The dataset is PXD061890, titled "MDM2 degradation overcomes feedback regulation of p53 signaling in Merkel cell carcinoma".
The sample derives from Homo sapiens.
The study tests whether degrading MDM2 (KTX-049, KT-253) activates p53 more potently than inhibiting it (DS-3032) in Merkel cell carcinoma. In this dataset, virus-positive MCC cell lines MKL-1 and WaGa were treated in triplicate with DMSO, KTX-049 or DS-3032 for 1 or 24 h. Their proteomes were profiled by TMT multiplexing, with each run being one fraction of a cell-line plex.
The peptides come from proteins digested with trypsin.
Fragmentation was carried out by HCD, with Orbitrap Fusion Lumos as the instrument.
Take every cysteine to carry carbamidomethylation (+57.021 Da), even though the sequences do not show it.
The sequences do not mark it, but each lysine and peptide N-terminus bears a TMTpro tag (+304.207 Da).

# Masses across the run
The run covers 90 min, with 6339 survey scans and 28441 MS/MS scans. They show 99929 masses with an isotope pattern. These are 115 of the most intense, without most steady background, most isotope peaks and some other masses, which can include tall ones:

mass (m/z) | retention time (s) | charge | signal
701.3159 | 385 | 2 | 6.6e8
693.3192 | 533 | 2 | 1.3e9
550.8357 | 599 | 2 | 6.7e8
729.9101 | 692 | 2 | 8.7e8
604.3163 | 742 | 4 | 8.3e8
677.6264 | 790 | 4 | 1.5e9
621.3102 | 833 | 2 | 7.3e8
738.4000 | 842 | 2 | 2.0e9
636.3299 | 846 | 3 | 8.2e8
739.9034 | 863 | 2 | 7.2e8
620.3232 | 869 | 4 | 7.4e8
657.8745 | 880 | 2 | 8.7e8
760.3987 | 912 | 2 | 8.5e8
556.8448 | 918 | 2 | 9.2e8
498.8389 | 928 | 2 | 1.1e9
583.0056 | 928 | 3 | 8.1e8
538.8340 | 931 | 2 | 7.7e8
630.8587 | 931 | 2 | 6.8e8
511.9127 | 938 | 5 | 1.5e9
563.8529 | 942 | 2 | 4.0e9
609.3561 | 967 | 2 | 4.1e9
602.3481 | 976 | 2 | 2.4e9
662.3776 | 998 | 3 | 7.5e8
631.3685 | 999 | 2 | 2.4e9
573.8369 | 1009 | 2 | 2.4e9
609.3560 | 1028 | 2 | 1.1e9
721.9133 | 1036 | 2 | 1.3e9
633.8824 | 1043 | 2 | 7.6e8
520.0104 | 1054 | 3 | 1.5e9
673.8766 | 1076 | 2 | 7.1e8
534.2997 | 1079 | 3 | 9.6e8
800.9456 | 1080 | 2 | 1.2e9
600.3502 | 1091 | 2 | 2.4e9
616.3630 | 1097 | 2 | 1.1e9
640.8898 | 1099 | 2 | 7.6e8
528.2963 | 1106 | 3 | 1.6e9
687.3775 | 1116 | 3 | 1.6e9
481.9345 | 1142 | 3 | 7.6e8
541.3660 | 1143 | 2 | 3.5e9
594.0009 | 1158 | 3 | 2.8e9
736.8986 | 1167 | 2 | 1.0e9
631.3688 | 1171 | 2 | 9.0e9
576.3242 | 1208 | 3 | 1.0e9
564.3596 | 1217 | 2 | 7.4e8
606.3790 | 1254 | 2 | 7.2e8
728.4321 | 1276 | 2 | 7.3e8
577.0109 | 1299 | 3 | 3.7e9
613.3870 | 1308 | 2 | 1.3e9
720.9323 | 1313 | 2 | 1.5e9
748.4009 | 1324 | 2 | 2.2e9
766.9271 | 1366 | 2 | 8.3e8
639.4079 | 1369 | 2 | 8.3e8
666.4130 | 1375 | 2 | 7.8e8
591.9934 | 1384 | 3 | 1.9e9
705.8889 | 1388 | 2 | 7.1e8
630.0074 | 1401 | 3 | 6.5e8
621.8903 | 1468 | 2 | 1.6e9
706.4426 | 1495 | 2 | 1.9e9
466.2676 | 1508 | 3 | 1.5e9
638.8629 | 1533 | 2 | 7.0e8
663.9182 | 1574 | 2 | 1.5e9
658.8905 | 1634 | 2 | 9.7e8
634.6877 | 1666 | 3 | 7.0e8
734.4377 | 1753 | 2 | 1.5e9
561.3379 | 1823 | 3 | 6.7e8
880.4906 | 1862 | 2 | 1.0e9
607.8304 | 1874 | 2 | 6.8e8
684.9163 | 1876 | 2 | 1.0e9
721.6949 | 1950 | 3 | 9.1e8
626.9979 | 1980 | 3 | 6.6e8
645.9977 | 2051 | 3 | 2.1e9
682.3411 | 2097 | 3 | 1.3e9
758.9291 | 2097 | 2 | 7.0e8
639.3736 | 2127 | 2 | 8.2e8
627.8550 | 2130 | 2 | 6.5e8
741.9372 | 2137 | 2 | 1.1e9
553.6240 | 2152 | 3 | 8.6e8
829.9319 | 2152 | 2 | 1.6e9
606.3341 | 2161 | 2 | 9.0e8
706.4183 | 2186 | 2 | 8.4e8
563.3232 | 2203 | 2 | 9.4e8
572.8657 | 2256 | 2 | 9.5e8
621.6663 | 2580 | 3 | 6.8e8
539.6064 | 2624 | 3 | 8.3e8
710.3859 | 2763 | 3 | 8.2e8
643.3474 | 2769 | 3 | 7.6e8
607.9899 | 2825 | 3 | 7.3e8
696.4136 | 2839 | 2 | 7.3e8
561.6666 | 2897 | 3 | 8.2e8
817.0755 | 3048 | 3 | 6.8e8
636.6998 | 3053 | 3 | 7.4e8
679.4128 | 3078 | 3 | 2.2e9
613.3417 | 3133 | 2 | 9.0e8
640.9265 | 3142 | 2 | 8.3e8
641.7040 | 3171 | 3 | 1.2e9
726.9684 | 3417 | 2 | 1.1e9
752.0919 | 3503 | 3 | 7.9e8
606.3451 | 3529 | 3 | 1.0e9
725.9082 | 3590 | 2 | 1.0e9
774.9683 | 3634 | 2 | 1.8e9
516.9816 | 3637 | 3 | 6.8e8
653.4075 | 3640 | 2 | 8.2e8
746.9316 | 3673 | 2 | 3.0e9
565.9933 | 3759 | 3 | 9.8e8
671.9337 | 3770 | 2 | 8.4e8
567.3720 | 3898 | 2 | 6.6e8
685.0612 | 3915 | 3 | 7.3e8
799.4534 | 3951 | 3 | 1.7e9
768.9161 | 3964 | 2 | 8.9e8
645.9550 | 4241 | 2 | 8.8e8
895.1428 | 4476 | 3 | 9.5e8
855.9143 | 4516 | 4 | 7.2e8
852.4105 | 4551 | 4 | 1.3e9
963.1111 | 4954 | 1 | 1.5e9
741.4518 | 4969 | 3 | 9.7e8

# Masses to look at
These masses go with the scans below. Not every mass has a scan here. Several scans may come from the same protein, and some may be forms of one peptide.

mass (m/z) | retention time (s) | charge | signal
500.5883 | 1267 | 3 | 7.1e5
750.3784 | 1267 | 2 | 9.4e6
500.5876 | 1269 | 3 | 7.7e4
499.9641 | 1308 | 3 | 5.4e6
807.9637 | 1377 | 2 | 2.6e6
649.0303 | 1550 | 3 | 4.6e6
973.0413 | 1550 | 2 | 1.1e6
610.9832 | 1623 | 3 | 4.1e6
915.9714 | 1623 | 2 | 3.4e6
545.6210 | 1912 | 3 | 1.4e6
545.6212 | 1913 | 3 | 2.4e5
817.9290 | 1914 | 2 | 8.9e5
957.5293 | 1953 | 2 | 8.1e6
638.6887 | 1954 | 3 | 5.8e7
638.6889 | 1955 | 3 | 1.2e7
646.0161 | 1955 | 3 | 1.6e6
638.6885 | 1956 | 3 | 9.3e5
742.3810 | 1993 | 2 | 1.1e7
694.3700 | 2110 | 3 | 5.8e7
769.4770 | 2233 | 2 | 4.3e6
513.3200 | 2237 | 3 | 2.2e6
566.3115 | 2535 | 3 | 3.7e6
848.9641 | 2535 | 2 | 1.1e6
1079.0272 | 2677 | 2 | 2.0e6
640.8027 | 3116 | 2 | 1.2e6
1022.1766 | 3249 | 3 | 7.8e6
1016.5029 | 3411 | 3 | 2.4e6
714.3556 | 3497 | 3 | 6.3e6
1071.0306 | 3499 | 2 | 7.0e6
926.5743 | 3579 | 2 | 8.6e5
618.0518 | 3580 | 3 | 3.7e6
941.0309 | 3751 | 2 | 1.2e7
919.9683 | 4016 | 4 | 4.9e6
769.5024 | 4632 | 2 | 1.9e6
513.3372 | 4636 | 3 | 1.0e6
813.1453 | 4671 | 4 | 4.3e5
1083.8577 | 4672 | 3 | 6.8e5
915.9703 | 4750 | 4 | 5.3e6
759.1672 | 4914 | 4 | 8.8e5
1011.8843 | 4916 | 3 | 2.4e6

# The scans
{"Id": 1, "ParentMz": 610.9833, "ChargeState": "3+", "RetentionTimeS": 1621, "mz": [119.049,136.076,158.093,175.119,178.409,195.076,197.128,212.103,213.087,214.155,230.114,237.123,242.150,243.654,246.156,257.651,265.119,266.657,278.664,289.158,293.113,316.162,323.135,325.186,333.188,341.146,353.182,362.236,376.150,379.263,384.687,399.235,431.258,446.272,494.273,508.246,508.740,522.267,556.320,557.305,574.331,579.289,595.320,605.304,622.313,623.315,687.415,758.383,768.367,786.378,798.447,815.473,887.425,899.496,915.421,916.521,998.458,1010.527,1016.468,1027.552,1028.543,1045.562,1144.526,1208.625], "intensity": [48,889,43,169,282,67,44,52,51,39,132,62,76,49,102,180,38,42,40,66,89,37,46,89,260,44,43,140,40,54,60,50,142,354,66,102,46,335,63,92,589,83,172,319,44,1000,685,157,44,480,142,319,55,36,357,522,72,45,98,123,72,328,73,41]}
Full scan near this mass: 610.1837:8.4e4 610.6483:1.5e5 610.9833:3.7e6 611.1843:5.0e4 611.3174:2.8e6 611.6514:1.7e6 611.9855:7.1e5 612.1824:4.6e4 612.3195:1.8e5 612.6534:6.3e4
Proposed peptides:
1) GCTYETQLQLSAR: 99%
Labelled peaks:
* 136.08 = imm. Y
* 158.09 = y1-NH3
* 175.12 = y1
* 212.10 = int TQ-H2O
* 214.16 = int QL-CO
* 230.11 = int TQ
* 237.12 = int TY-CO
* 242.15 = int QL
* 246.16 = y2
* 265.12 = int TY
* 278.66 = y5-H2O^2
* 293.11 = int YE
* 316.16 = y3-NH3
* 333.19 = y3
* 362.24 = b1
* 399.24 = y7-H2O^2
* 446.27 = y4
* 494.27 = a2
* 522.27 = b2
* 556.32 = y5-H2O
* 557.31 = y5-NH3
* 574.33 = y5
* 595.32 = a3
* 605.30 = precursor-NH3^3
* 623.32 = b3
* 687.42 = y6
* 758.38 = a4
* 768.37 = b4-H2O
* 786.38 = b4
* 798.45 = y7-NH3
* 815.47 = y7
* 887.43 = a5
* 899.50 = y8-NH3
* 915.42 = b5
* 916.52 = y8
* 998.46 = b6-H2O
* 1016.47 = b6
* 1027.55 = y9-H2O
* 1028.54 = y9-NH3
* 1045.56 = y9
* 1144.53 = b7
* 1208.63 = y10

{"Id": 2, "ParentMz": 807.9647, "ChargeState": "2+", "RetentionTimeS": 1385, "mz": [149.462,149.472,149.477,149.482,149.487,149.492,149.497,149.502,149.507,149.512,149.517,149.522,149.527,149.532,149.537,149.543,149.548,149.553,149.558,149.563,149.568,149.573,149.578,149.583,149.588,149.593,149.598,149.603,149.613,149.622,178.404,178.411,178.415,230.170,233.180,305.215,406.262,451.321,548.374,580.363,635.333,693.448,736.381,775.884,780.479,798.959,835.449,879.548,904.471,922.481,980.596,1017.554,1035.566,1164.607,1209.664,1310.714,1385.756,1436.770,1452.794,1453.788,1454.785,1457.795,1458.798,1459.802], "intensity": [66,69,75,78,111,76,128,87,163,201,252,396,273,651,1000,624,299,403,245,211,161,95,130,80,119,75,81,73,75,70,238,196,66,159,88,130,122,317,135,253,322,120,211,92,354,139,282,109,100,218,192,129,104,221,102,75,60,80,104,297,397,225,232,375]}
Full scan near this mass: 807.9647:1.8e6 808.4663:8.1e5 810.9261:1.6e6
Proposed peptides:
1) TNDTVSIEK: 99%
Labelled peaks:
* 305.22 = whole tag
* 406.26 = b1
* 451.32 = y1
* 580.36 = y2
* 635.33 = b3
* 693.45 = y3
* 736.38 = b4
* 780.48 = y4
* 798.96 = precursor-H2O^2
* 835.45 = b5
* 879.55 = y5
* 904.47 = b6-H2O
* 922.48 = b6
* 980.60 = y6
* 1017.55 = b7-H2O
* 1035.57 = b7
* 1164.61 = b8
* 1209.66 = y8

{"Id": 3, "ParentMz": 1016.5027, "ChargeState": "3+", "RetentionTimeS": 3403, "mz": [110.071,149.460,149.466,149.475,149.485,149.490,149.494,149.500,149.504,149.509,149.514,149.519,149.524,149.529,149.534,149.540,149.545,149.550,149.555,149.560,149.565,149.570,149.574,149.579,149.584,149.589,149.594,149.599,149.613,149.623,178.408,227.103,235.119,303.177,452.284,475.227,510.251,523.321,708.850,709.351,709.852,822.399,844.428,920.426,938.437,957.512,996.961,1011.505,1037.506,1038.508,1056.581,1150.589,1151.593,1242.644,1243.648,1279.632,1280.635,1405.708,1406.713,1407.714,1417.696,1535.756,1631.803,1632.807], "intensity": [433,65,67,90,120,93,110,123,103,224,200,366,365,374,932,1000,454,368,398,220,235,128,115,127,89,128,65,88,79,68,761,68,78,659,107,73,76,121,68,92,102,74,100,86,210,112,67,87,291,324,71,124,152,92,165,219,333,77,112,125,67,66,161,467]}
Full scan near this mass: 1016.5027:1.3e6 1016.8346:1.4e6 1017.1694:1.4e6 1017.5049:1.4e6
Proposed peptides:
1) FACN[-17.0265]GTVIEHPEYGEVIQLQGDQR: 70%
Labelled peaks:
* 110.07 = imm. H
* 303.18 = y2
* 452.28 = b1
* 475.23 = y4
* 523.32 = b2
* 708.85 = b10^2
* 709.35 = b10^2 iso1
* 709.85 = b10^2 iso2
* 844.43 = y7
* 920.43 = b6-H2O
* 938.44 = b6
* 957.51 = y8
* 1037.51 = b7
* 1038.51 = b7 iso1
* 1056.58 = y9
* 1150.59 = b8
* 1151.59 = b8 iso1
* 1242.64 = y11
* 1279.63 = b9
* 1280.64 = b9 iso1
* 1405.71 = y12
* 1406.71 = y12 iso1
* 1407.71 = y12 iso2
* 1631.80 = y14

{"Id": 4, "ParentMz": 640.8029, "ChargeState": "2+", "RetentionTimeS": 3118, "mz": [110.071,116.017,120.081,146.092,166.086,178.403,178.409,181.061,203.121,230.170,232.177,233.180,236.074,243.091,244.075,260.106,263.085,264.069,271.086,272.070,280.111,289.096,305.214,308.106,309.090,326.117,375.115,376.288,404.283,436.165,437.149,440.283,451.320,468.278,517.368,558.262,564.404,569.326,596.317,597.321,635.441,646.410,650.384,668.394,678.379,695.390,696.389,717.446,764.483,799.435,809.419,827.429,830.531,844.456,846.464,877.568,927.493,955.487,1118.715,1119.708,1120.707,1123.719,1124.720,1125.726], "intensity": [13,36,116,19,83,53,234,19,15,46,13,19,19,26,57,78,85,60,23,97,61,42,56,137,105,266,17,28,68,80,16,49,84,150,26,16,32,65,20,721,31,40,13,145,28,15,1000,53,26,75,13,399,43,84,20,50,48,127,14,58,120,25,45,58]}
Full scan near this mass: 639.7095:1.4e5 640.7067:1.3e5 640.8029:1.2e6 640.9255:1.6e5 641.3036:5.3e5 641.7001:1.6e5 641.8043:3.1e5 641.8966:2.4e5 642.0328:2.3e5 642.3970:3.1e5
Proposed peptides:
1) YEVMQCF: 99%
Labelled peaks:
* 120.08 = imm. F
* 166.09 = y1
* 260.11 = int MQ
* 289.10 = int QC
* 305.21 = whole tag
* 308.11 = y2-H2O
* 326.12 = y2
* 436.17 = y3-H2O
* 437.15 = y3-NH3
* 440.28 = a1
* 468.28 = b1
* 569.33 = a2
* 597.32 = b2
* 668.39 = a3
* 678.38 = b3-H2O
* 696.39 = b3
* 799.44 = a4
* 809.42 = b4-H2O
* 827.43 = b4
* 927.49 = a5
* 955.49 = b5

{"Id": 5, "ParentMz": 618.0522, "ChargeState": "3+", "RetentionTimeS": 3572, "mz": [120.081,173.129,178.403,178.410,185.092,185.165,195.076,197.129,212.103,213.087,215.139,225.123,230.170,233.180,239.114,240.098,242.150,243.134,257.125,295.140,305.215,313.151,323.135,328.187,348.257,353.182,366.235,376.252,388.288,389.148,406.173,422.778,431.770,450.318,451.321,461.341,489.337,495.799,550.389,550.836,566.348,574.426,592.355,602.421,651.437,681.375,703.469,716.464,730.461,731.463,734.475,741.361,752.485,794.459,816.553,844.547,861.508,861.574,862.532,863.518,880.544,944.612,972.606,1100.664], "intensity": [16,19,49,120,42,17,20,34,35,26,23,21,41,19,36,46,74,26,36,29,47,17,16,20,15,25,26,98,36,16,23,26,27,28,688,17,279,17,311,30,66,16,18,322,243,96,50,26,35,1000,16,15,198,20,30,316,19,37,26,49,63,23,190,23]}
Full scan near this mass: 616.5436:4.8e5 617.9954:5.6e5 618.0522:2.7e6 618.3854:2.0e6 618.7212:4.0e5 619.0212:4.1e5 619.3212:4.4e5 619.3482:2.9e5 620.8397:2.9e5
Proposed peptides:
1) ALLELQQTTVK: 99%
Labelled peaks:
* 215.14 = int LE-CO
* 225.12 = int LE-H2O
* 242.15 = int LQ
* 243.13 = int LE
* 257.13 = int QQ
* 305.22 = whole tag
* 348.26 = a1
* 376.25 = b1
* 431.77 = y5-H2O^2
* 451.32 = y1
* 461.34 = a2
* 489.34 = b2
* 495.80 = y6-H2O^2
* 550.39 = y2
* 574.43 = a3
* 602.42 = b3
* 651.44 = y3
* 703.47 = a4
* 731.46 = b4
* 734.48 = y4-H2O
* 752.49 = y4
* 816.55 = a5
* 844.55 = b5
* 862.53 = y5-H2O
* 863.52 = y5-NH3
* 880.54 = y5
* 944.61 = a6
* 972.61 = b6
* 1100.66 = b7

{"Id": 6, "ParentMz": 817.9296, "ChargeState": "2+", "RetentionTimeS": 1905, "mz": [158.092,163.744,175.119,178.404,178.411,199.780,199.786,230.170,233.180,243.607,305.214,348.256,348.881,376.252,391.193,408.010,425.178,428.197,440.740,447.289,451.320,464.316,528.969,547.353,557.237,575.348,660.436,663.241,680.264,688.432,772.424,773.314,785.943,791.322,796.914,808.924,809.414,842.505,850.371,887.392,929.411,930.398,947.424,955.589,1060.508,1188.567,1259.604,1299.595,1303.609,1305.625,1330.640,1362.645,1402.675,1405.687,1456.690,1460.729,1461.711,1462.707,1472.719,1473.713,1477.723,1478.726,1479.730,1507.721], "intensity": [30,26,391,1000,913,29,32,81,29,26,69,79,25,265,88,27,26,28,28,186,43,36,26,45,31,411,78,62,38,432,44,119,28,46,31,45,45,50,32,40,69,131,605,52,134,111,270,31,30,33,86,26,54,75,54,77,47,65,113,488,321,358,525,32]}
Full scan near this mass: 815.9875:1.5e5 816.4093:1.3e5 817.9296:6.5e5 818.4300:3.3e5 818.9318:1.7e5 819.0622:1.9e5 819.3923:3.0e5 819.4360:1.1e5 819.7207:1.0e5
Proposed peptides:
1) AAQLPGLCETDR: 99%
Labelled peaks:
* 158.09 = y1-NH3
* 175.12 = y1
* 305.21 = whole tag
* 348.26 = a1
* 376.25 = b1
* 391.19 = y3
* 428.20 = int PGLC
* 447.29 = b2
* 547.35 = a3
* 557.24 = int PGLCE
* 575.35 = b3
* 660.44 = a4
* 663.24 = y5-NH3
* 680.26 = y5
* 688.43 = b4
* 808.92 = precursor-H2O^2
* 809.41 = precursor-NH3^2
* 842.51 = b6
* 850.37 = y7
* 929.41 = y8-H2O
* 930.40 = y8-NH3
* 947.42 = y8
* 955.59 = b7
* 1060.51 = y9
* 1188.57 = y10
* 1259.60 = y11
* 1460.73 = b11

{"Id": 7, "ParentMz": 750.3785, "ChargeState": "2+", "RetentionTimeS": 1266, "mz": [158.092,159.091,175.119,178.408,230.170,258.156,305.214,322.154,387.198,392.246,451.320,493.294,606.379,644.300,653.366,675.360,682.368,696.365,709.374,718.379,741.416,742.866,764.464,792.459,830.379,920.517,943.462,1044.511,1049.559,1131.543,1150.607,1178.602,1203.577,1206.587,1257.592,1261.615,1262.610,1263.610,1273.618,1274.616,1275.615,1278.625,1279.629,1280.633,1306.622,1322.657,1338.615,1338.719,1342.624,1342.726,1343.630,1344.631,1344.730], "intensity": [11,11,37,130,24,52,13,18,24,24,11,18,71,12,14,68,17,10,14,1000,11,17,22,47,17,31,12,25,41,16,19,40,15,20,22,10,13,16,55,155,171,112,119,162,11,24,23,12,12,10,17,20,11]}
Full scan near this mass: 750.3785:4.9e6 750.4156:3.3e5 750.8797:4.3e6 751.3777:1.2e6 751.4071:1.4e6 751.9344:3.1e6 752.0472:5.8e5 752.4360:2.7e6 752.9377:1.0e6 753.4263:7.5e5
Proposed peptides:
1) STLWQEEM[+15.9949]R: 90%
Labelled peaks:
* 158.09 = y1-NH3
* 159.09 = imm. W
* 175.12 = y1
* 258.16 = y2-CH4SO
* 305.21 = whole tag
* 322.15 = y2
* 387.20 = y3-CH4SO
* 392.25 = b1
* 493.29 = b2
* 606.38 = b3
* 644.30 = y5-CH4SO
* 718.38 = precursor-CH4SO^2
* 764.46 = a4
* 792.46 = b4
* 830.38 = y6-CH4SO
* 920.52 = b5
* 943.46 = y7-CH4SO
* 1044.51 = y8-CH4SO
* 1049.56 = b6
* 1150.61 = a7
* 1178.60 = b7

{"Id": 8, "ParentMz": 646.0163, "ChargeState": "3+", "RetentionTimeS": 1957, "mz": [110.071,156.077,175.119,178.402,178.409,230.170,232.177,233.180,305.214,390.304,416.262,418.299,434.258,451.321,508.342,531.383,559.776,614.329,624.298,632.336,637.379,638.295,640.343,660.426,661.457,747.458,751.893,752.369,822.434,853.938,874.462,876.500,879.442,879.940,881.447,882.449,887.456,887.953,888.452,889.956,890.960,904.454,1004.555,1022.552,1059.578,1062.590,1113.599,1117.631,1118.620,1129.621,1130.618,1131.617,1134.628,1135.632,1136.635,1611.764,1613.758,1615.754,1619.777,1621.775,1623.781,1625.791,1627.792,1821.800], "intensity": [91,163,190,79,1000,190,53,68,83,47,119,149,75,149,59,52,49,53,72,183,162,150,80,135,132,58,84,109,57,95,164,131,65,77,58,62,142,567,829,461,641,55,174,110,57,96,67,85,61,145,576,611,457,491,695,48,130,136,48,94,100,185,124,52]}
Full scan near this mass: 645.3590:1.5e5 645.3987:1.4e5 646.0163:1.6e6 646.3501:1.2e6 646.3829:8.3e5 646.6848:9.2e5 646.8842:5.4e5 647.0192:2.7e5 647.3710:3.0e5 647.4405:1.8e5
Proposed peptides: unassigned

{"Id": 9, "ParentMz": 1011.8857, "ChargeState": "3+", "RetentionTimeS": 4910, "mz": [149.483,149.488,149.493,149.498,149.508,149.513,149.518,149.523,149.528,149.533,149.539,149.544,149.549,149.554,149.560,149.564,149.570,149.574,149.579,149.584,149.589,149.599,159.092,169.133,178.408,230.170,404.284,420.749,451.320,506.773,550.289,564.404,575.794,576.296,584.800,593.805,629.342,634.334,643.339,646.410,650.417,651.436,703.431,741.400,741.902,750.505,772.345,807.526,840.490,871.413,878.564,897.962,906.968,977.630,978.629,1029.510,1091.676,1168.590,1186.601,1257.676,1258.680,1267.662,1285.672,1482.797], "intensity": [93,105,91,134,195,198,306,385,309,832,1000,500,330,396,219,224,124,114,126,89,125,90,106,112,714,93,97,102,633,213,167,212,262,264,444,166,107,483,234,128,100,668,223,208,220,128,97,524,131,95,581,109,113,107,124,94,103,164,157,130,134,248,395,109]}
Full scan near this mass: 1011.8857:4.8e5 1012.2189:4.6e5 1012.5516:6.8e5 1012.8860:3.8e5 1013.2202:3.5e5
Proposed peptides:
1) VLGEHGDSSVPVWSGMNVAGVSLK: 98%
Labelled peaks:
* 159.09 = imm. W
* 404.28 = b1
* 420.75 = b5^2
* 451.32 = y1
* 506.77 = b7^2
* 550.29 = b8^2
* 564.40 = y2
* 584.80 = b9-H2O^2
* 593.81 = b9^2
* 634.33 = b10-H2O^2
* 643.34 = b10^2
* 651.44 = y3
* 703.43 = b4
* 741.40 = b12^2
* 741.90 = b12^2 iso1
* 750.51 = y4
* 807.53 = y5
* 840.49 = b5
* 878.56 = y6
* 977.63 = y7
* 978.63 = y7 iso1
* 1091.68 = y8
* 1168.59 = b9-H2O
* 1186.60 = b9
* 1257.68 = a10
* 1258.68 = a10 iso1
* 1267.66 = b10-H2O
* 1285.67 = b10

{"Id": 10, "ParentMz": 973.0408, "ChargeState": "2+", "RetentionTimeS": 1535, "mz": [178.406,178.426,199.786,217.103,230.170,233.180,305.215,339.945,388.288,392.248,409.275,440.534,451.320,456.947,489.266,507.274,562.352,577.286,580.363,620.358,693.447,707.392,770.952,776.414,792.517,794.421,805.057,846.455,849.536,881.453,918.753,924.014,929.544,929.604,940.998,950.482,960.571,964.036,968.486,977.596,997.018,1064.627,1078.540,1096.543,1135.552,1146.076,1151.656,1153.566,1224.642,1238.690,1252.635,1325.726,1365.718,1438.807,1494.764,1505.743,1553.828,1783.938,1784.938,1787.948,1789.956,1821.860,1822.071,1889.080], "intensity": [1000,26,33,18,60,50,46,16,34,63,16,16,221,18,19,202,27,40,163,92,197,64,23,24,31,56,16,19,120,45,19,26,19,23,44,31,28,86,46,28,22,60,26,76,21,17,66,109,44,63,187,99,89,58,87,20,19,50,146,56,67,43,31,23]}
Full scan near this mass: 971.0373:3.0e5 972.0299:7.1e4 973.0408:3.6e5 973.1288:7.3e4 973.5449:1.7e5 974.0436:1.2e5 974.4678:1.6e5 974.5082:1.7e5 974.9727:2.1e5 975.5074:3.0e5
Proposed peptides:
1) SDISSSSQGVIEK: 99%
Labelled peaks:
* 305.22 = whole tag
* 392.25 = b1
* 451.32 = y1
* 489.27 = b2-H2O
* 507.27 = b2
* 562.35 = y2-H2O
* 580.36 = y2
* 620.36 = b3
* 693.45 = y3
* 707.39 = b4
* 776.41 = b5-H2O
* 792.52 = y4
* 794.42 = b5
* 849.54 = y5
* 881.45 = b6
* 950.48 = b7-H2O
* 960.57 = y6-NH3
* 964.04 = precursor-H2O^2
* 968.49 = b7
* 977.60 = y6
* 1064.63 = y7
* 1078.54 = b8-H2O
* 1096.54 = b8
* 1135.55 = b9-H2O
* 1151.66 = y8
* 1153.57 = b9
* 1224.64 = a10
* 1238.69 = y9
* 1252.64 = b10
* 1325.73 = y10
* 1365.72 = b11
* 1438.81 = y11
* 1494.76 = b12
* 1553.83 = y12

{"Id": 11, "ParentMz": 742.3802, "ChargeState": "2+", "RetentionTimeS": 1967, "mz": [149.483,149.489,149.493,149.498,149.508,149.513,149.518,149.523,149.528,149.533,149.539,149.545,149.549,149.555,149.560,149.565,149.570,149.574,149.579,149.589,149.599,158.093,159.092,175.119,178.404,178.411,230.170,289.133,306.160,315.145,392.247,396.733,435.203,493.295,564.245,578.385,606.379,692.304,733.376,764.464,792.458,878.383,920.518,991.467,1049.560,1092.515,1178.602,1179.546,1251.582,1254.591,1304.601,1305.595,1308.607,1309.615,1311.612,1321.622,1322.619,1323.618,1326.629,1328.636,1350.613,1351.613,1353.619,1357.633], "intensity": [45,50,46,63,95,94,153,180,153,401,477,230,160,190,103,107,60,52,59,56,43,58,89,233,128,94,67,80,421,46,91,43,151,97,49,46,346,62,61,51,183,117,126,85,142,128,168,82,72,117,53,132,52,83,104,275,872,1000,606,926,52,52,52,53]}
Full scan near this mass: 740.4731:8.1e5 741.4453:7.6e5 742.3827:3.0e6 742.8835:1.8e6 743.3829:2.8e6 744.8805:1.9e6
Compared with scan 7, the neutral mass is about 16.00 Da lighter. The peaks in common include scan 7's b1, b2, b3, b4, b5, b6, b7 and y1. Moved by the same mass: that scan's y2 to 306.16.
Proposed peptides:
1) STLWQEEMR: 99%
Labelled peaks:
* 158.09 = y1-NH3
* 159.09 = imm. W
* 175.12 = y1
* 289.13 = y2-NH3
* 306.16 = y2
* 392.25 = b1
* 435.20 = y3
* 493.30 = b2
* 564.25 = y4
* 578.39 = a3
* 606.38 = b3
* 692.30 = y5
* 733.38 = precursor-H2O^2
* 764.46 = a4
* 792.46 = b4
* 878.38 = y6
* 920.52 = b5
* 991.47 = y7
* 1049.56 = b6
* 1092.52 = y8
* 1178.60 = b7

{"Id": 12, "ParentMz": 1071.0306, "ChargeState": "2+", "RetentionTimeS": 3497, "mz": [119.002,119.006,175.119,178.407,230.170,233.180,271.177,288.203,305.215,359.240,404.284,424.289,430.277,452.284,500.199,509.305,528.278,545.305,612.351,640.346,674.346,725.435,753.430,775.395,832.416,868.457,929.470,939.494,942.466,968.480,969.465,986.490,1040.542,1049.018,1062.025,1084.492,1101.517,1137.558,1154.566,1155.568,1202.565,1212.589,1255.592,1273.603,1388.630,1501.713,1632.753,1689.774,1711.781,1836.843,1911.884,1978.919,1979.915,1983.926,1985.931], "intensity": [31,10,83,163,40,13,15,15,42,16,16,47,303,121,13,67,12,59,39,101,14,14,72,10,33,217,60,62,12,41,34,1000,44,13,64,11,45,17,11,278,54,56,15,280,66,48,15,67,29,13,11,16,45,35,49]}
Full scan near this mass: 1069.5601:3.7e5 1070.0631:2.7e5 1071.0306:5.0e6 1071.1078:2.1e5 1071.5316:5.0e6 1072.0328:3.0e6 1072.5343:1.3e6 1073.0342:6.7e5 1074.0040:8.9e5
Proposed peptides:
1) FGMLDATDGPGTEDAALR: 99%
Labelled peaks:
* 175.12 = y1
* 271.18 = y2-NH3
* 288.20 = y2
* 305.22 = whole tag
* 359.24 = y3
* 424.29 = a1
* 430.28 = y4
* 452.28 = b1
* 500.20 = int PGTED
* 509.31 = b2
* 528.28 = y5-NH3
* 545.31 = y5
* 612.35 = a3
* 640.35 = b3
* 674.35 = y6
* 725.44 = a4
* 753.43 = b4
* 775.40 = y7
* 832.42 = y8
* 868.46 = b5
* 929.47 = y9
* 939.49 = b6
* 968.48 = y10-H2O
* 969.47 = y10-NH3
* 986.49 = y10
* 1040.54 = b7
* 1062.03 = precursor-H2O^2
* 1084.49 = y11-NH3
* 1101.52 = y11
* 1137.56 = b8-H2O
* 1155.57 = b8
* 1202.57 = y12
* 1212.59 = b9
* 1255.59 = y13-H2O
* 1273.60 = y13
* 1388.63 = y14
* 1501.71 = y15
* 1632.75 = y16
* 1689.77 = y17
* 1711.78 = b14

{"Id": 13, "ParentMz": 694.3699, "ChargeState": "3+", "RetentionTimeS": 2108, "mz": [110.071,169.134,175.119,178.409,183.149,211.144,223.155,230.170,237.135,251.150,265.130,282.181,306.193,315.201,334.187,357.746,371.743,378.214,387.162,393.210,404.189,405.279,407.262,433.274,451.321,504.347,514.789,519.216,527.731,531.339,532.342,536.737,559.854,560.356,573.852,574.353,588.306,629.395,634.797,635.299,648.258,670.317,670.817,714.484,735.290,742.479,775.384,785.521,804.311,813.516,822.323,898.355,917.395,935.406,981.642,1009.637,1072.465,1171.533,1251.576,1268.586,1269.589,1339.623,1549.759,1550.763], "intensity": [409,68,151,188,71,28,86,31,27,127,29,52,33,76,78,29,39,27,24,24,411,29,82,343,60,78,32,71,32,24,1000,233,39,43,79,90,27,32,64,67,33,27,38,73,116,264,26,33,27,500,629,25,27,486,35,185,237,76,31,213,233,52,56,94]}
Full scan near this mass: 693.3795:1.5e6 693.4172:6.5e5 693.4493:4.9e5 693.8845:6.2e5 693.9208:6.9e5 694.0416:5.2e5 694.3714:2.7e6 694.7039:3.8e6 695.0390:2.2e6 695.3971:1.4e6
Proposed peptides:
1) QVPIAPVHLSSEDGGDR: 99%
Labelled peaks:
* 110.07 = imm. H
* 175.12 = y1
* 183.15 = int PI-CO
* 211.14 = int PI
* 223.16 = int HL-CO
* 237.14 = int VH
* 251.15 = int HL
* 282.18 = int PIA
* 334.19 = int PVH
* 387.16 = y4-NH3
* 404.19 = y4
* 405.28 = a1
* 433.27 = b1
* 504.35 = a2
* 519.22 = y5
* 527.73 = y10-H2O^2
* 532.34 = b2
* 536.74 = y10^2
* 573.85 = b8^2
* 574.35 = b8^2 iso1
* 629.40 = b3
* 634.80 = y12^2
* 635.30 = y12^2 iso1
* 648.26 = y6
* 670.32 = y13^2
* 670.82 = y13^2 iso1
* 714.48 = a4
* 735.29 = y7
* 742.48 = b4
* 775.38 = y15^2
* 785.52 = a5
* 804.31 = y8-H2O
* 813.52 = b5
* 822.32 = y8
* 917.40 = y9-H2O
* 935.41 = y9
* 981.64 = a7
* 1009.64 = b7
* 1072.47 = y10
* 1171.53 = y11
* 1268.59 = y12
* 1269.59 = y12 iso1
* 1339.62 = y13
* 1549.76 = y15
* 1550.76 = y15 iso1

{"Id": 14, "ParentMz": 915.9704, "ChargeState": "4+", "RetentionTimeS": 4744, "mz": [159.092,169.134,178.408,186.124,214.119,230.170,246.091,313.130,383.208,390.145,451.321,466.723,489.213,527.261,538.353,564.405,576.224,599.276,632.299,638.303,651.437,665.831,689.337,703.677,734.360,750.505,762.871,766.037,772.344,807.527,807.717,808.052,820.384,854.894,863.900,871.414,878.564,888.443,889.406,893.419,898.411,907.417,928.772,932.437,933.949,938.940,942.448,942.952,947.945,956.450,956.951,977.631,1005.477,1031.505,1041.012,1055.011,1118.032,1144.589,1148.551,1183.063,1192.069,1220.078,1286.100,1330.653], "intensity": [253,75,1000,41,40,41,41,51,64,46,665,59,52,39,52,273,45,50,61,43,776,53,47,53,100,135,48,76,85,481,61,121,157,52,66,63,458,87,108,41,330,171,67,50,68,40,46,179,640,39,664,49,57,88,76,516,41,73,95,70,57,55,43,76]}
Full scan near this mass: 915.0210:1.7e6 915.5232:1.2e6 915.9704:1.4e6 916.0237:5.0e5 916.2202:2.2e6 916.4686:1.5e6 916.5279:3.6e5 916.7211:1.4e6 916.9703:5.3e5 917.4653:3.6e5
Relative to scan 9, this peptide measures about 627.22 Da heavier. Recurring here: that scan's y1, y2, y3, y4, y5, y6 and y7. Shifted by that mass, divided by the ion's charge: scan 9's b1 to 1031.51 (b6 here), b4 to 1330.65 (b9 here), b5^2 to 734.36 (b10^2 here), b7^2 to 820.38 (b12^2 here), b8^2 to 863.90 (b13^2 here).
Proposed peptides:
1) SCHGWVLGEHGDSSVPVWSGMNVAGVSLK: 99%
Labelled peaks:
* 159.09 = imm. W
* 186.12 = int NV-CO
* 214.12 = int NV
* 246.09 = int MN
* 383.21 = int PVW
* 390.15 = int SGMN
* 451.32 = y1
* 466.72 = b5^2
* 527.26 = int PVWSG
* 564.41 = y2
* 638.30 = b15^3
* 651.44 = y3
* 665.83 = b9^2
* 689.34 = b3
* 703.68 = b17^3
* 734.36 = b10^2
* 750.51 = y4
* 762.87 = b11^2
* 807.53 = y5
* 820.38 = b12^2
* 854.89 = b13-H2O^2
* 863.90 = b13^2
* 878.56 = y6
* 898.41 = b14-H2O^2
* 907.42 = b14^2
* 932.44 = b5
* 947.95 = b15-H2O^2
* 956.95 = b15^2
* 977.63 = y7
* 1005.48 = b16^2
* 1031.51 = b6
* 1055.01 = b17^2
* 1144.59 = b7
* 1220.08 = b20^2
* 1330.65 = b9

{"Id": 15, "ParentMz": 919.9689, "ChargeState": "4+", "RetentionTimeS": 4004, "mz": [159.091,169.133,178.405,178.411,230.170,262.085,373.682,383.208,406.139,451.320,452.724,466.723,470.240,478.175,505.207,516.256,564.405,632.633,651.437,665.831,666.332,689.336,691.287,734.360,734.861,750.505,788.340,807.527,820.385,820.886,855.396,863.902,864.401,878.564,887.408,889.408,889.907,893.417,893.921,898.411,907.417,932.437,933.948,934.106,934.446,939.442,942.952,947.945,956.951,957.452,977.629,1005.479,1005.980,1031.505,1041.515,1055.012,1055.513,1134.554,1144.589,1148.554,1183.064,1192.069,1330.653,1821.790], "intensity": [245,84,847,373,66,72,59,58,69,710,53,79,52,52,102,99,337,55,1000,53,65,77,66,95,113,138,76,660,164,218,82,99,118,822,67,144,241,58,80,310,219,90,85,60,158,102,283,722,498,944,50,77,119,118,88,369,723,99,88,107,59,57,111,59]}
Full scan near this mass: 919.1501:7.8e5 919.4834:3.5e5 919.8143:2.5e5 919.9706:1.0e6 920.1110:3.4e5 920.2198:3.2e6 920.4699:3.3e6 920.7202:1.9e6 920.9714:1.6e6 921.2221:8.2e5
Against scan 14, this peptide measures about 15.99 Da heavier. The peaks in common include that scan's b17^2, y1, y2, y3, y4, y5, y6 and y7.
Proposed peptides:
1) SCHGWVLGEHGDSSVPVWSGM[+15.9949]NVAGVSLK: 85%
2) SCHGWVLGEHGDSSVPVW[+15.9949]SGMNVAGVSLK: 15%
Too few site-determining ions to place the modification firmly.
Labelled peaks for the leading candidate:
* 159.09 = imm. W
* 262.09 = int M[+15.9949]N
* 373.68 = b4^2
* 383.21 = int PVW
* 406.14 = int SGM[+15.9949]N
* 451.32 = y1
* 466.72 = b5^2
* 470.24 = int PVWS
* 478.18 = int WSGM[+15.9949]
* 516.26 = b6^2
* 564.41 = y2
* 651.44 = y3
* 665.83 = b9^2
* 666.33 = b9^2 iso1
* 689.34 = b3
* 734.36 = b10^2
* 734.86 = b10^2 iso1
* 750.51 = y4
* 807.53 = y5
* 820.39 = b12^2
* 820.89 = b12^2 iso1
* 863.90 = b13^2
* 864.40 = b13^2 iso1
* 878.56 = y6
* 898.41 = b14-H2O^2
* 907.42 = b14^2
* 932.44 = b5
* 947.95 = b15-H2O^2
* 956.95 = b15^2
* 957.45 = b24^3
* 977.63 = y7
* 1005.48 = b16^2
* 1005.98 = b16^2 iso1
* 1031.51 = b6
* 1055.01 = b17^2
* 1055.51 = b17^2 iso1
* 1144.59 = b7
* 1330.65 = b9

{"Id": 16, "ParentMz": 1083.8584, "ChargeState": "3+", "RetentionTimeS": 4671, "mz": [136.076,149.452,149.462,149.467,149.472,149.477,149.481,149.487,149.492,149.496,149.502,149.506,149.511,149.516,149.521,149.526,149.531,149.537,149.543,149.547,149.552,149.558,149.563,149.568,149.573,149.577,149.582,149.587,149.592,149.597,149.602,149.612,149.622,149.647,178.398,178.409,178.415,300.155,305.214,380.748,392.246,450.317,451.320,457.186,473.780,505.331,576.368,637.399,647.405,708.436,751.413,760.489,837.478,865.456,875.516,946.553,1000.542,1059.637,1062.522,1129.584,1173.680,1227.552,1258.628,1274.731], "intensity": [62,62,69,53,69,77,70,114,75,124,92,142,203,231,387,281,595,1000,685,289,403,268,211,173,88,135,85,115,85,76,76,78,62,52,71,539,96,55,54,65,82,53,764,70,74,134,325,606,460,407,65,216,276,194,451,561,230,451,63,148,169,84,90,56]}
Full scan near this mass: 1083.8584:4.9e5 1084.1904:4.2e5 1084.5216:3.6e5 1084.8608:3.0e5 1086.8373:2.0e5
Proposed peptides:
1) SLAALDALNTDDENDEEEYEAWK: 99%
Labelled peaks:
* 136.08 = imm. Y
* 300.16 = int ALD
* 305.21 = whole tag
* 392.25 = b1
* 451.32 = y1
* 505.33 = b2
* 576.37 = b3
* 637.40 = y2
* 647.41 = b4
* 708.44 = y3
* 760.49 = b5
* 837.48 = y4
* 875.52 = b6
* 946.55 = b7
* 1000.54 = y5
* 1059.64 = b8
* 1129.58 = y6
* 1173.68 = b9
* 1258.63 = y7
* 1274.73 = b10

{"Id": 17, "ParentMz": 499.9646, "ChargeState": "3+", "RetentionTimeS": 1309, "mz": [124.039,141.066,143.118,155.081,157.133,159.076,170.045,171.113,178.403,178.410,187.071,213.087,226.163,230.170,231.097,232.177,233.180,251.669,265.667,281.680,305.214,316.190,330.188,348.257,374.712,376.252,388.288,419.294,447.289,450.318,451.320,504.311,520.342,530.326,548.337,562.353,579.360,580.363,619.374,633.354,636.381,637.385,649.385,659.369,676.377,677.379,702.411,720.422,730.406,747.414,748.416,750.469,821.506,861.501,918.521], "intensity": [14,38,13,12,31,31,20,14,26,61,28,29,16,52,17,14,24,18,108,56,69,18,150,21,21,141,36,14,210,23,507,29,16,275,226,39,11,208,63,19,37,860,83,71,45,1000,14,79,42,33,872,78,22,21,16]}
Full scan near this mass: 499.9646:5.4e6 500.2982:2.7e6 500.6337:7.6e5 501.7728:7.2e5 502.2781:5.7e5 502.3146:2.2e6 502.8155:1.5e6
Proposed peptides:
1) AATEALGEK: 99%
Labelled peaks:
* 143.12 = int LG-CO
* 159.08 = int GE-CO
* 171.11 = int LG
* 187.07 = int GE
* 213.09 = int TE-H2O
* 226.16 = y1^2
* 231.10 = int TE
* 281.68 = y2-H2O^2
* 305.21 = whole tag
* 348.26 = a1
* 376.25 = b1
* 419.29 = a2
* 447.29 = b2
* 451.32 = y1
* 520.34 = a3
* 530.33 = b3-H2O
* 548.34 = b3
* 562.35 = y2-H2O
* 580.36 = y2
* 619.37 = y3-H2O
* 637.39 = y3
* 649.39 = a4
* 659.37 = b4-H2O
* 677.38 = b4
* 720.42 = a5
* 730.41 = b5-H2O
* 748.42 = b5
* 750.47 = y4
* 821.51 = y5
* 861.50 = b6
* 918.52 = b7

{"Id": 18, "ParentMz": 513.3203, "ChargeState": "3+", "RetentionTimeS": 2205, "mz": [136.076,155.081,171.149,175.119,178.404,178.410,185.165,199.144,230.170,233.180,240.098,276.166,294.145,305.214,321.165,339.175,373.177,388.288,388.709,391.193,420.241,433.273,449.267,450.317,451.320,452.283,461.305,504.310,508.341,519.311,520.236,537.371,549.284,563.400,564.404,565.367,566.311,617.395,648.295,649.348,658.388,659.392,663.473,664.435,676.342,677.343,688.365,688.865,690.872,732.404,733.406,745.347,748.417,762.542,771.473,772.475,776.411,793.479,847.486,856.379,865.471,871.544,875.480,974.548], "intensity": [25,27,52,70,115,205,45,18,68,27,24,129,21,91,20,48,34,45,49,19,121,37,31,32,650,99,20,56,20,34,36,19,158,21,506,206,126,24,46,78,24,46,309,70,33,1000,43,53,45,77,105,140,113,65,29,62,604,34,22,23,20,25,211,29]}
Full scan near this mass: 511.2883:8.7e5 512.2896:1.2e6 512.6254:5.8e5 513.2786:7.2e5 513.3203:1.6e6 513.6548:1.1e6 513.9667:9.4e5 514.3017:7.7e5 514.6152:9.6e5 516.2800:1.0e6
Proposed peptides:
1) DEQVVVIK: 99%
Labelled peaks:
* 171.15 = int VV-CO
* 199.14 = int VV
* 305.21 = whole tag
* 420.24 = b1
* 451.32 = y1
* 549.28 = b2
* 564.40 = y2
* 649.35 = a3
* 663.47 = y3
* 677.34 = b3
* 748.42 = a4
* 762.54 = y4
* 776.41 = b4
* 847.49 = a5
* 875.48 = b5
* 974.55 = b6

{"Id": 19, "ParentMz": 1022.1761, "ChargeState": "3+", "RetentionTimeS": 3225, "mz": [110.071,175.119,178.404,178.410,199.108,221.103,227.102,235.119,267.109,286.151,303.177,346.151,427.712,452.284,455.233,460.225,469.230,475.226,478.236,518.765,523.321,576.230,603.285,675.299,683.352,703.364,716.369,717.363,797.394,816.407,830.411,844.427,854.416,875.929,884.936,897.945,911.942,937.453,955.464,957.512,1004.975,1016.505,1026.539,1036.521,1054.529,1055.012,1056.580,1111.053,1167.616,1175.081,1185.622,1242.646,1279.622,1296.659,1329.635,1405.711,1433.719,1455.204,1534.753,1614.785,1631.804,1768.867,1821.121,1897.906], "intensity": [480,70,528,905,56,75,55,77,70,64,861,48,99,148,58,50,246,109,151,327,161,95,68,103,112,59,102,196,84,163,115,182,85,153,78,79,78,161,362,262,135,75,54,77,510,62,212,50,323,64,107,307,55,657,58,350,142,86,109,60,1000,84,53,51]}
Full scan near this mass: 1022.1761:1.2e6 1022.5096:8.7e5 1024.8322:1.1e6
Proposed peptides:
1) FACNGTVIEHPEYGEVIQLQGDQR: 99%
Labelled peaks:
* 110.07 = imm. H
* 175.12 = y1
* 199.11 = int PE-CO
* 227.10 = int PE
* 235.12 = int HP
* 267.11 = int EH
* 286.15 = y2-NH3
* 303.18 = y2
* 452.28 = b1
* 475.23 = y4
* 523.32 = b2
* 576.23 = int PEYGE
* 603.29 = y5
* 675.30 = int PEYGEV
* 683.35 = b3
* 703.36 = y12^2
* 716.37 = y6
* 717.36 = b10^2
* 797.39 = b4
* 816.41 = y14^2
* 830.41 = b12^2
* 844.43 = y7
* 854.42 = b5
* 875.93 = y15-H2O^2
* 884.94 = y15^2
* 911.94 = b13^2
* 937.45 = b6-H2O
* 955.46 = b6
* 957.51 = y8
* 1004.98 = b15^2
* 1016.51 = precursor-NH3^3
* 1026.54 = a7
* 1036.52 = b7-H2O
* 1054.53 = b7
* 1056.58 = y9
* 1111.05 = b17^2
* 1167.62 = b8
* 1175.08 = b18^2
* 1185.62 = y10
* 1242.65 = y11
* 1279.62 = b9-NH3
* 1296.66 = b9
* 1405.71 = y12
* 1433.72 = b10
* 1534.75 = y13
* 1614.79 = y14-NH3
* 1631.80 = y14
* 1768.87 = y15
* 1897.91 = y16

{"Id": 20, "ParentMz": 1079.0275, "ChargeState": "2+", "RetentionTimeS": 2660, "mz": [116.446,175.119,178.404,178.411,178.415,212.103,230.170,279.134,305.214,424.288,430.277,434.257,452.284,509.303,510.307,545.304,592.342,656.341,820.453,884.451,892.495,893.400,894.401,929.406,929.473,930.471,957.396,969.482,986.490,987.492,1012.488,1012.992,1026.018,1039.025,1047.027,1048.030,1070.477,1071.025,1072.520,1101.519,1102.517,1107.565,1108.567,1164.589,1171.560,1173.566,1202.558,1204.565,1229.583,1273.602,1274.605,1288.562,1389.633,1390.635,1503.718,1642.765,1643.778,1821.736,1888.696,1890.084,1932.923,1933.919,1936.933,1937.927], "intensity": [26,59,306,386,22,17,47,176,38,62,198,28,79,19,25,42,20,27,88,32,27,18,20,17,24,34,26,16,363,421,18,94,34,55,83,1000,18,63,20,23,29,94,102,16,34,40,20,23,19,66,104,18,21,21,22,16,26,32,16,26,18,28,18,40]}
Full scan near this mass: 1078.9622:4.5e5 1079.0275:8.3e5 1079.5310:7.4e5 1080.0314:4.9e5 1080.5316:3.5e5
Against scan 12, this peptide measures about 15.99 Da heavier. Recurring here: that scan's y1, y4, y5, y9, y10, y11, y12 and y13. Moved by the same mass: scan 12's b3 to 656.34, b5 to 884.45, b8 to 1171.56.
Proposed peptides:
1) FGM[+15.9949]LDATDGPGTEDAALR: 99%
Labelled peaks:
* 175.12 = y1
* 212.10 = int GPG
* 305.21 = whole tag
* 424.29 = a1
* 430.28 = y4
* 452.28 = b1
* 509.30 = b2
* 545.30 = y5
* 592.34 = b3-CH4SO
* 656.34 = b3
* 820.45 = b5-CH4SO
* 884.45 = b5
* 929.47 = y9
* 986.49 = y10
* 987.49 = y10 iso1
* 1047.03 = precursor-CH4SO^2
* 1101.52 = y11
* 1102.52 = y11 iso1
* 1107.57 = b8-CH4SO
* 1108.57 = b8-CH4SO iso1
* 1164.59 = b9-CH4SO
* 1171.56 = b8
* 1202.56 = y12
* 1273.60 = y13

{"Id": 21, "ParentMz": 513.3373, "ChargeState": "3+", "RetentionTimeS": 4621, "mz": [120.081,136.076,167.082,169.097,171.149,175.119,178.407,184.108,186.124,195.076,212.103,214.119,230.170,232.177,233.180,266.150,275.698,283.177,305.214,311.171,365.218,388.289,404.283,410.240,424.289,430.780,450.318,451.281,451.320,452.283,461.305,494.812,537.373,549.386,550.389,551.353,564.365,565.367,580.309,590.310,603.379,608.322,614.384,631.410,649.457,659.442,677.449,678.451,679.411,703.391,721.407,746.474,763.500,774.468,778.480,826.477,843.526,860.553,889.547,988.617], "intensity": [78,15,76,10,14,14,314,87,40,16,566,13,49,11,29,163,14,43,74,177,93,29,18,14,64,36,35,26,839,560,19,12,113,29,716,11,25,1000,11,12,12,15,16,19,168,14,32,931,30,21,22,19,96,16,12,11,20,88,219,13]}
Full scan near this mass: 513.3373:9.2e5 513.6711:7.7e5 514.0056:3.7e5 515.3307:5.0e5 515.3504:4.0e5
Proposed peptides:
1) FIIPNVVK: 99%
Labelled peaks:
* 120.08 = imm. F
* 184.11 = int PN-CO
* 186.12 = int NV-CO
* 212.10 = int PN
* 214.12 = int NV
* 275.70 = y2^2
* 305.21 = whole tag
* 311.17 = int PNV
* 410.24 = int PNVV
* 424.29 = a1
* 430.78 = y5^2
* 451.32 = y1
* 452.28 = b1
* 537.37 = a2
* 550.39 = y2
* 565.37 = b2
* 649.46 = y3
* 678.45 = b3
* 746.47 = y4-NH3
* 763.50 = y4
* 843.53 = y5-NH3
* 860.55 = y5
* 889.55 = b5
* 988.62 = b6

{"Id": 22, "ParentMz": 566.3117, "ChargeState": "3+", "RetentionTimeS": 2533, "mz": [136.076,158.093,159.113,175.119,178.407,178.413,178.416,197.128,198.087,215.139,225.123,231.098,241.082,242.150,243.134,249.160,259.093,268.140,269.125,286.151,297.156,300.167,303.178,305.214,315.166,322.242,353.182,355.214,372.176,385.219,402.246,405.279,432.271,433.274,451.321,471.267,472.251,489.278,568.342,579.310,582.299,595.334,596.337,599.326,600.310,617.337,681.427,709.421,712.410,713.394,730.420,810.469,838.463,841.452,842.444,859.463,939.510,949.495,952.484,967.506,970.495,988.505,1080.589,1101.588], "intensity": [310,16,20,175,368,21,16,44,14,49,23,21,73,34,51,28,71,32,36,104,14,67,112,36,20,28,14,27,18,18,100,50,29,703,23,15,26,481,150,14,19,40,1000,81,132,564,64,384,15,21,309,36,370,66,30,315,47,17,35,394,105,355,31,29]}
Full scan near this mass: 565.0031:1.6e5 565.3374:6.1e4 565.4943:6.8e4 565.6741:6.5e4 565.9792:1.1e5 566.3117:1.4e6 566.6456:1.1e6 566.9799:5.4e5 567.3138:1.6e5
Proposed peptides:
1) QYLEELQSVQR: 99%
Labelled peaks:
* 136.08 = imm. Y
* 158.09 = y1-NH3
* 175.12 = y1
* 215.14 = int LE-CO
* 225.12 = int LE-H2O
* 231.10 = int EE-CO
* 241.08 = int EE-H2O
* 242.15 = int LQ
* 243.13 = int LE
* 259.09 = int EE
* 286.15 = y2-NH3
* 297.16 = int QSV-H2O
* 300.17 = y5-H2O^2
* 303.18 = y2
* 305.21 = whole tag
* 315.17 = int QSV
* 372.18 = int LEE
* 385.22 = y3-NH3
* 402.25 = y3
* 405.28 = a1
* 433.27 = b1
* 471.27 = y4-H2O
* 472.25 = y4-NH3
* 489.28 = y4
* 568.34 = a2
* 579.31 = b2-NH3
* 596.34 = b2
* 599.33 = y5-H2O
* 600.31 = y5-NH3
* 617.34 = y5
* 681.43 = a3
* 709.42 = b3
* 712.41 = y6-H2O
* 713.39 = y6-NH3
* 730.42 = y6
* 810.47 = a4
* 838.46 = b4
* 841.45 = y7-H2O
* 842.44 = y7-NH3
* 859.46 = y7
* 939.51 = a5
* 949.50 = b5-H2O
* 967.51 = b5
* 970.50 = y8-H2O
* 988.51 = y8
* 1080.59 = b6
* 1101.59 = y9

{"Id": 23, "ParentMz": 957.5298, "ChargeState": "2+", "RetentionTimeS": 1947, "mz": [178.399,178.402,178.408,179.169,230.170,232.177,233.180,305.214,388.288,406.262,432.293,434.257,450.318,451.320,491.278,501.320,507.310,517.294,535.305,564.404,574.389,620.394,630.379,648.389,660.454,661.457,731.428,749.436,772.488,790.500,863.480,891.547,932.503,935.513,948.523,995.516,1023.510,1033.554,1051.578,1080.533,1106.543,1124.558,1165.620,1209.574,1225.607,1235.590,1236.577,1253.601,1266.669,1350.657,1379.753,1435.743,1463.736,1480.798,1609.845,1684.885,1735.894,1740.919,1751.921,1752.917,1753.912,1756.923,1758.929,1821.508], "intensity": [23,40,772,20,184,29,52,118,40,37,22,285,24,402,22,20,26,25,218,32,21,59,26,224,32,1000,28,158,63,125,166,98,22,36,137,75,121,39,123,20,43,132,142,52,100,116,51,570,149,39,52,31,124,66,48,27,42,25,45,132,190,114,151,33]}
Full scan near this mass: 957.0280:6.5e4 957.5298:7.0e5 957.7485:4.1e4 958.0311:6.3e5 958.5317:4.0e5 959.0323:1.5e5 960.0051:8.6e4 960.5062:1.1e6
Proposed peptides:
1) ETLTNCTEPLK: 99%
Labelled peaks:
* 305.21 = whole tag
* 406.26 = a1
* 434.26 = b1
* 451.32 = y1
* 507.31 = a2
* 517.29 = b2-H2O
* 535.31 = b2
* 564.40 = y2
* 620.39 = a3
* 630.38 = b3-H2O
* 648.39 = b3
* 661.46 = y3
* 731.43 = b4-H2O
* 749.44 = b4
* 772.49 = y4-H2O
* 790.50 = y4
* 863.48 = b5
* 891.55 = y5
* 948.52 = precursor-H2O^2
* 995.52 = a6
* 1023.51 = b6
* 1051.58 = y6
* 1106.54 = b7-H2O
* 1124.56 = b7
* 1165.62 = y7
* 1225.61 = a8
* 1235.59 = b8-H2O
* 1236.58 = b8-NH3
* 1253.60 = b8
* 1266.67 = y8
* 1350.66 = b9
* 1379.75 = y9
* 1435.74 = a10
* 1463.74 = b10
* 1480.80 = y10

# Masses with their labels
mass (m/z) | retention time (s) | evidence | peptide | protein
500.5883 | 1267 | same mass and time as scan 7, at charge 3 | STLWQEEM[+15.9949]R | MPRIP
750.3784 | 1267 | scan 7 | STLWQEEM[+15.9949]R | MPRIP
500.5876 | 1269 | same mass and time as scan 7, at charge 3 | STLWQEEM[+15.9949]R | MPRIP
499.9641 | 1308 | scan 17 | AATEALGEK | MPRIP
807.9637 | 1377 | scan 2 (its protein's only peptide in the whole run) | TNDTVSIEK | ADNP2 (rests on one peptide)
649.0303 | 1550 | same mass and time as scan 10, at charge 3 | SDISSSSQGVIEK | NCOA1
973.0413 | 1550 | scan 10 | SDISSSSQGVIEK | NCOA1
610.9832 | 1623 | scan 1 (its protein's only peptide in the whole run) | GCTYETQLQLSAR | SH2D5 (rests on one peptide)
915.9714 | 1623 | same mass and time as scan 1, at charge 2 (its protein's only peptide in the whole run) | GCTYETQLQLSAR | SH2D5 (rests on one peptide)
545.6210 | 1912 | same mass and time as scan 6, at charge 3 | AAQLPGLCETDR | NCOA1
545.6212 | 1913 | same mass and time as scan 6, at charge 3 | AAQLPGLCETDR | NCOA1
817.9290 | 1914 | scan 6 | AAQLPGLCETDR | NCOA1
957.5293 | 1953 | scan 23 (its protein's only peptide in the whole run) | ETLTNCTEPLK | NELFB (rests on one peptide)
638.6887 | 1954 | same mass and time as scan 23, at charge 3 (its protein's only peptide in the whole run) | ETLTNCTEPLK | NELFB (rests on one peptide)
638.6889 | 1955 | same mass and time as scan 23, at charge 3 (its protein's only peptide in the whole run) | ETLTNCTEPLK | NELFB (rests on one peptide)
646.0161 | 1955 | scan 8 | not assigned | -
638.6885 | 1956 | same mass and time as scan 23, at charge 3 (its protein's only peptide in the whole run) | ETLTNCTEPLK | NELFB (rests on one peptide)
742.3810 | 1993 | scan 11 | STLWQEEMR | MPRIP
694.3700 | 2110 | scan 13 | QVPIAPVHLSSEDGGDR | MPRIP
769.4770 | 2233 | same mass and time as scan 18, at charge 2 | DEQVVVIK | APTX
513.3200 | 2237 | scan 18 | DEQVVVIK | APTX
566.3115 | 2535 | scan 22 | QYLEELQSVQR | MPRIP
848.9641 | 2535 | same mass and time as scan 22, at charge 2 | QYLEELQSVQR | MPRIP
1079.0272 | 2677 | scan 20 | FGM[+15.9949]LDATDGPGTEDAALR | MPRIP
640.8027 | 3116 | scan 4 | YEVMQCF | NCOA1
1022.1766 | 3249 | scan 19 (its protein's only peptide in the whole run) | FACNGTVIEHPEYGEVIQLQGDQR | EIF1B (or a close relative) (rests on one peptide)
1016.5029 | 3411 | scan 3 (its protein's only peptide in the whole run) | FACN[-17.0265]GTVIEHPEYGEVIQLQGDQR (uncertain) | EIF1B (or a close relative), if the peptide is right (rests on one peptide)
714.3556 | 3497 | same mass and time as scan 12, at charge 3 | FGMLDATDGPGTEDAALR | MPRIP
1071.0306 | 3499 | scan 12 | FGMLDATDGPGTEDAALR | MPRIP
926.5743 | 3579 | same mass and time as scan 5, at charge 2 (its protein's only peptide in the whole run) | ALLELQQTTVK | EMSY (rests on one peptide)
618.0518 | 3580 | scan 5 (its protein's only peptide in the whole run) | ALLELQQTTVK | EMSY (rests on one peptide)
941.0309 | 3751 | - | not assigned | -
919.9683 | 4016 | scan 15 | SCHGWVLGEHGDSSVPVWSGM[+15.9949]NVAGVSLK (site uncertain) | LDHA
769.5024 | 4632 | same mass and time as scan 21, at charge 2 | FIIPNVVK | LDHA
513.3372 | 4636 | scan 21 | FIIPNVVK | LDHA
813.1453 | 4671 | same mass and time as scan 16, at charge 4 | SLAALDALNTDDENDEEEYEAWK | MFAP1
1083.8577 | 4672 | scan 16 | SLAALDALNTDDENDEEEYEAWK | MFAP1
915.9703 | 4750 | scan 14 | SCHGWVLGEHGDSSVPVWSGMNVAGVSLK | LDHA
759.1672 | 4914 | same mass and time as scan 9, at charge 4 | VLGEHGDSSVPVWSGMNVAGVSLK | LDHA
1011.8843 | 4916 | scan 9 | VLGEHGDSSVPVWSGMNVAGVSLK | LDHA

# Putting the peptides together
- Scans 4, 6 and 10: 3 peptides of Nuclear receptor coactivator 1 (NCOA1, Q15788). These scans cover residues 97-109, 218-224 and 824-835 of its 1441 residues.
- Scans 7, 11, 12, 13, 17, 20 and 22: 5 peptides of Myosin phosphatase Rho-interacting protein (MPRIP, Q6WCQ1). These scans cover residues 201-209, 596-613, 653-669, 808-818 and 968-976 of its 1025 residues.
- Scans 9, 14, 15 and 21: 3 peptides of L-lactate dehydrogenase A chain (LDHA, P00338). These scans cover residues 119-126 and 184-212 of its 332 residues.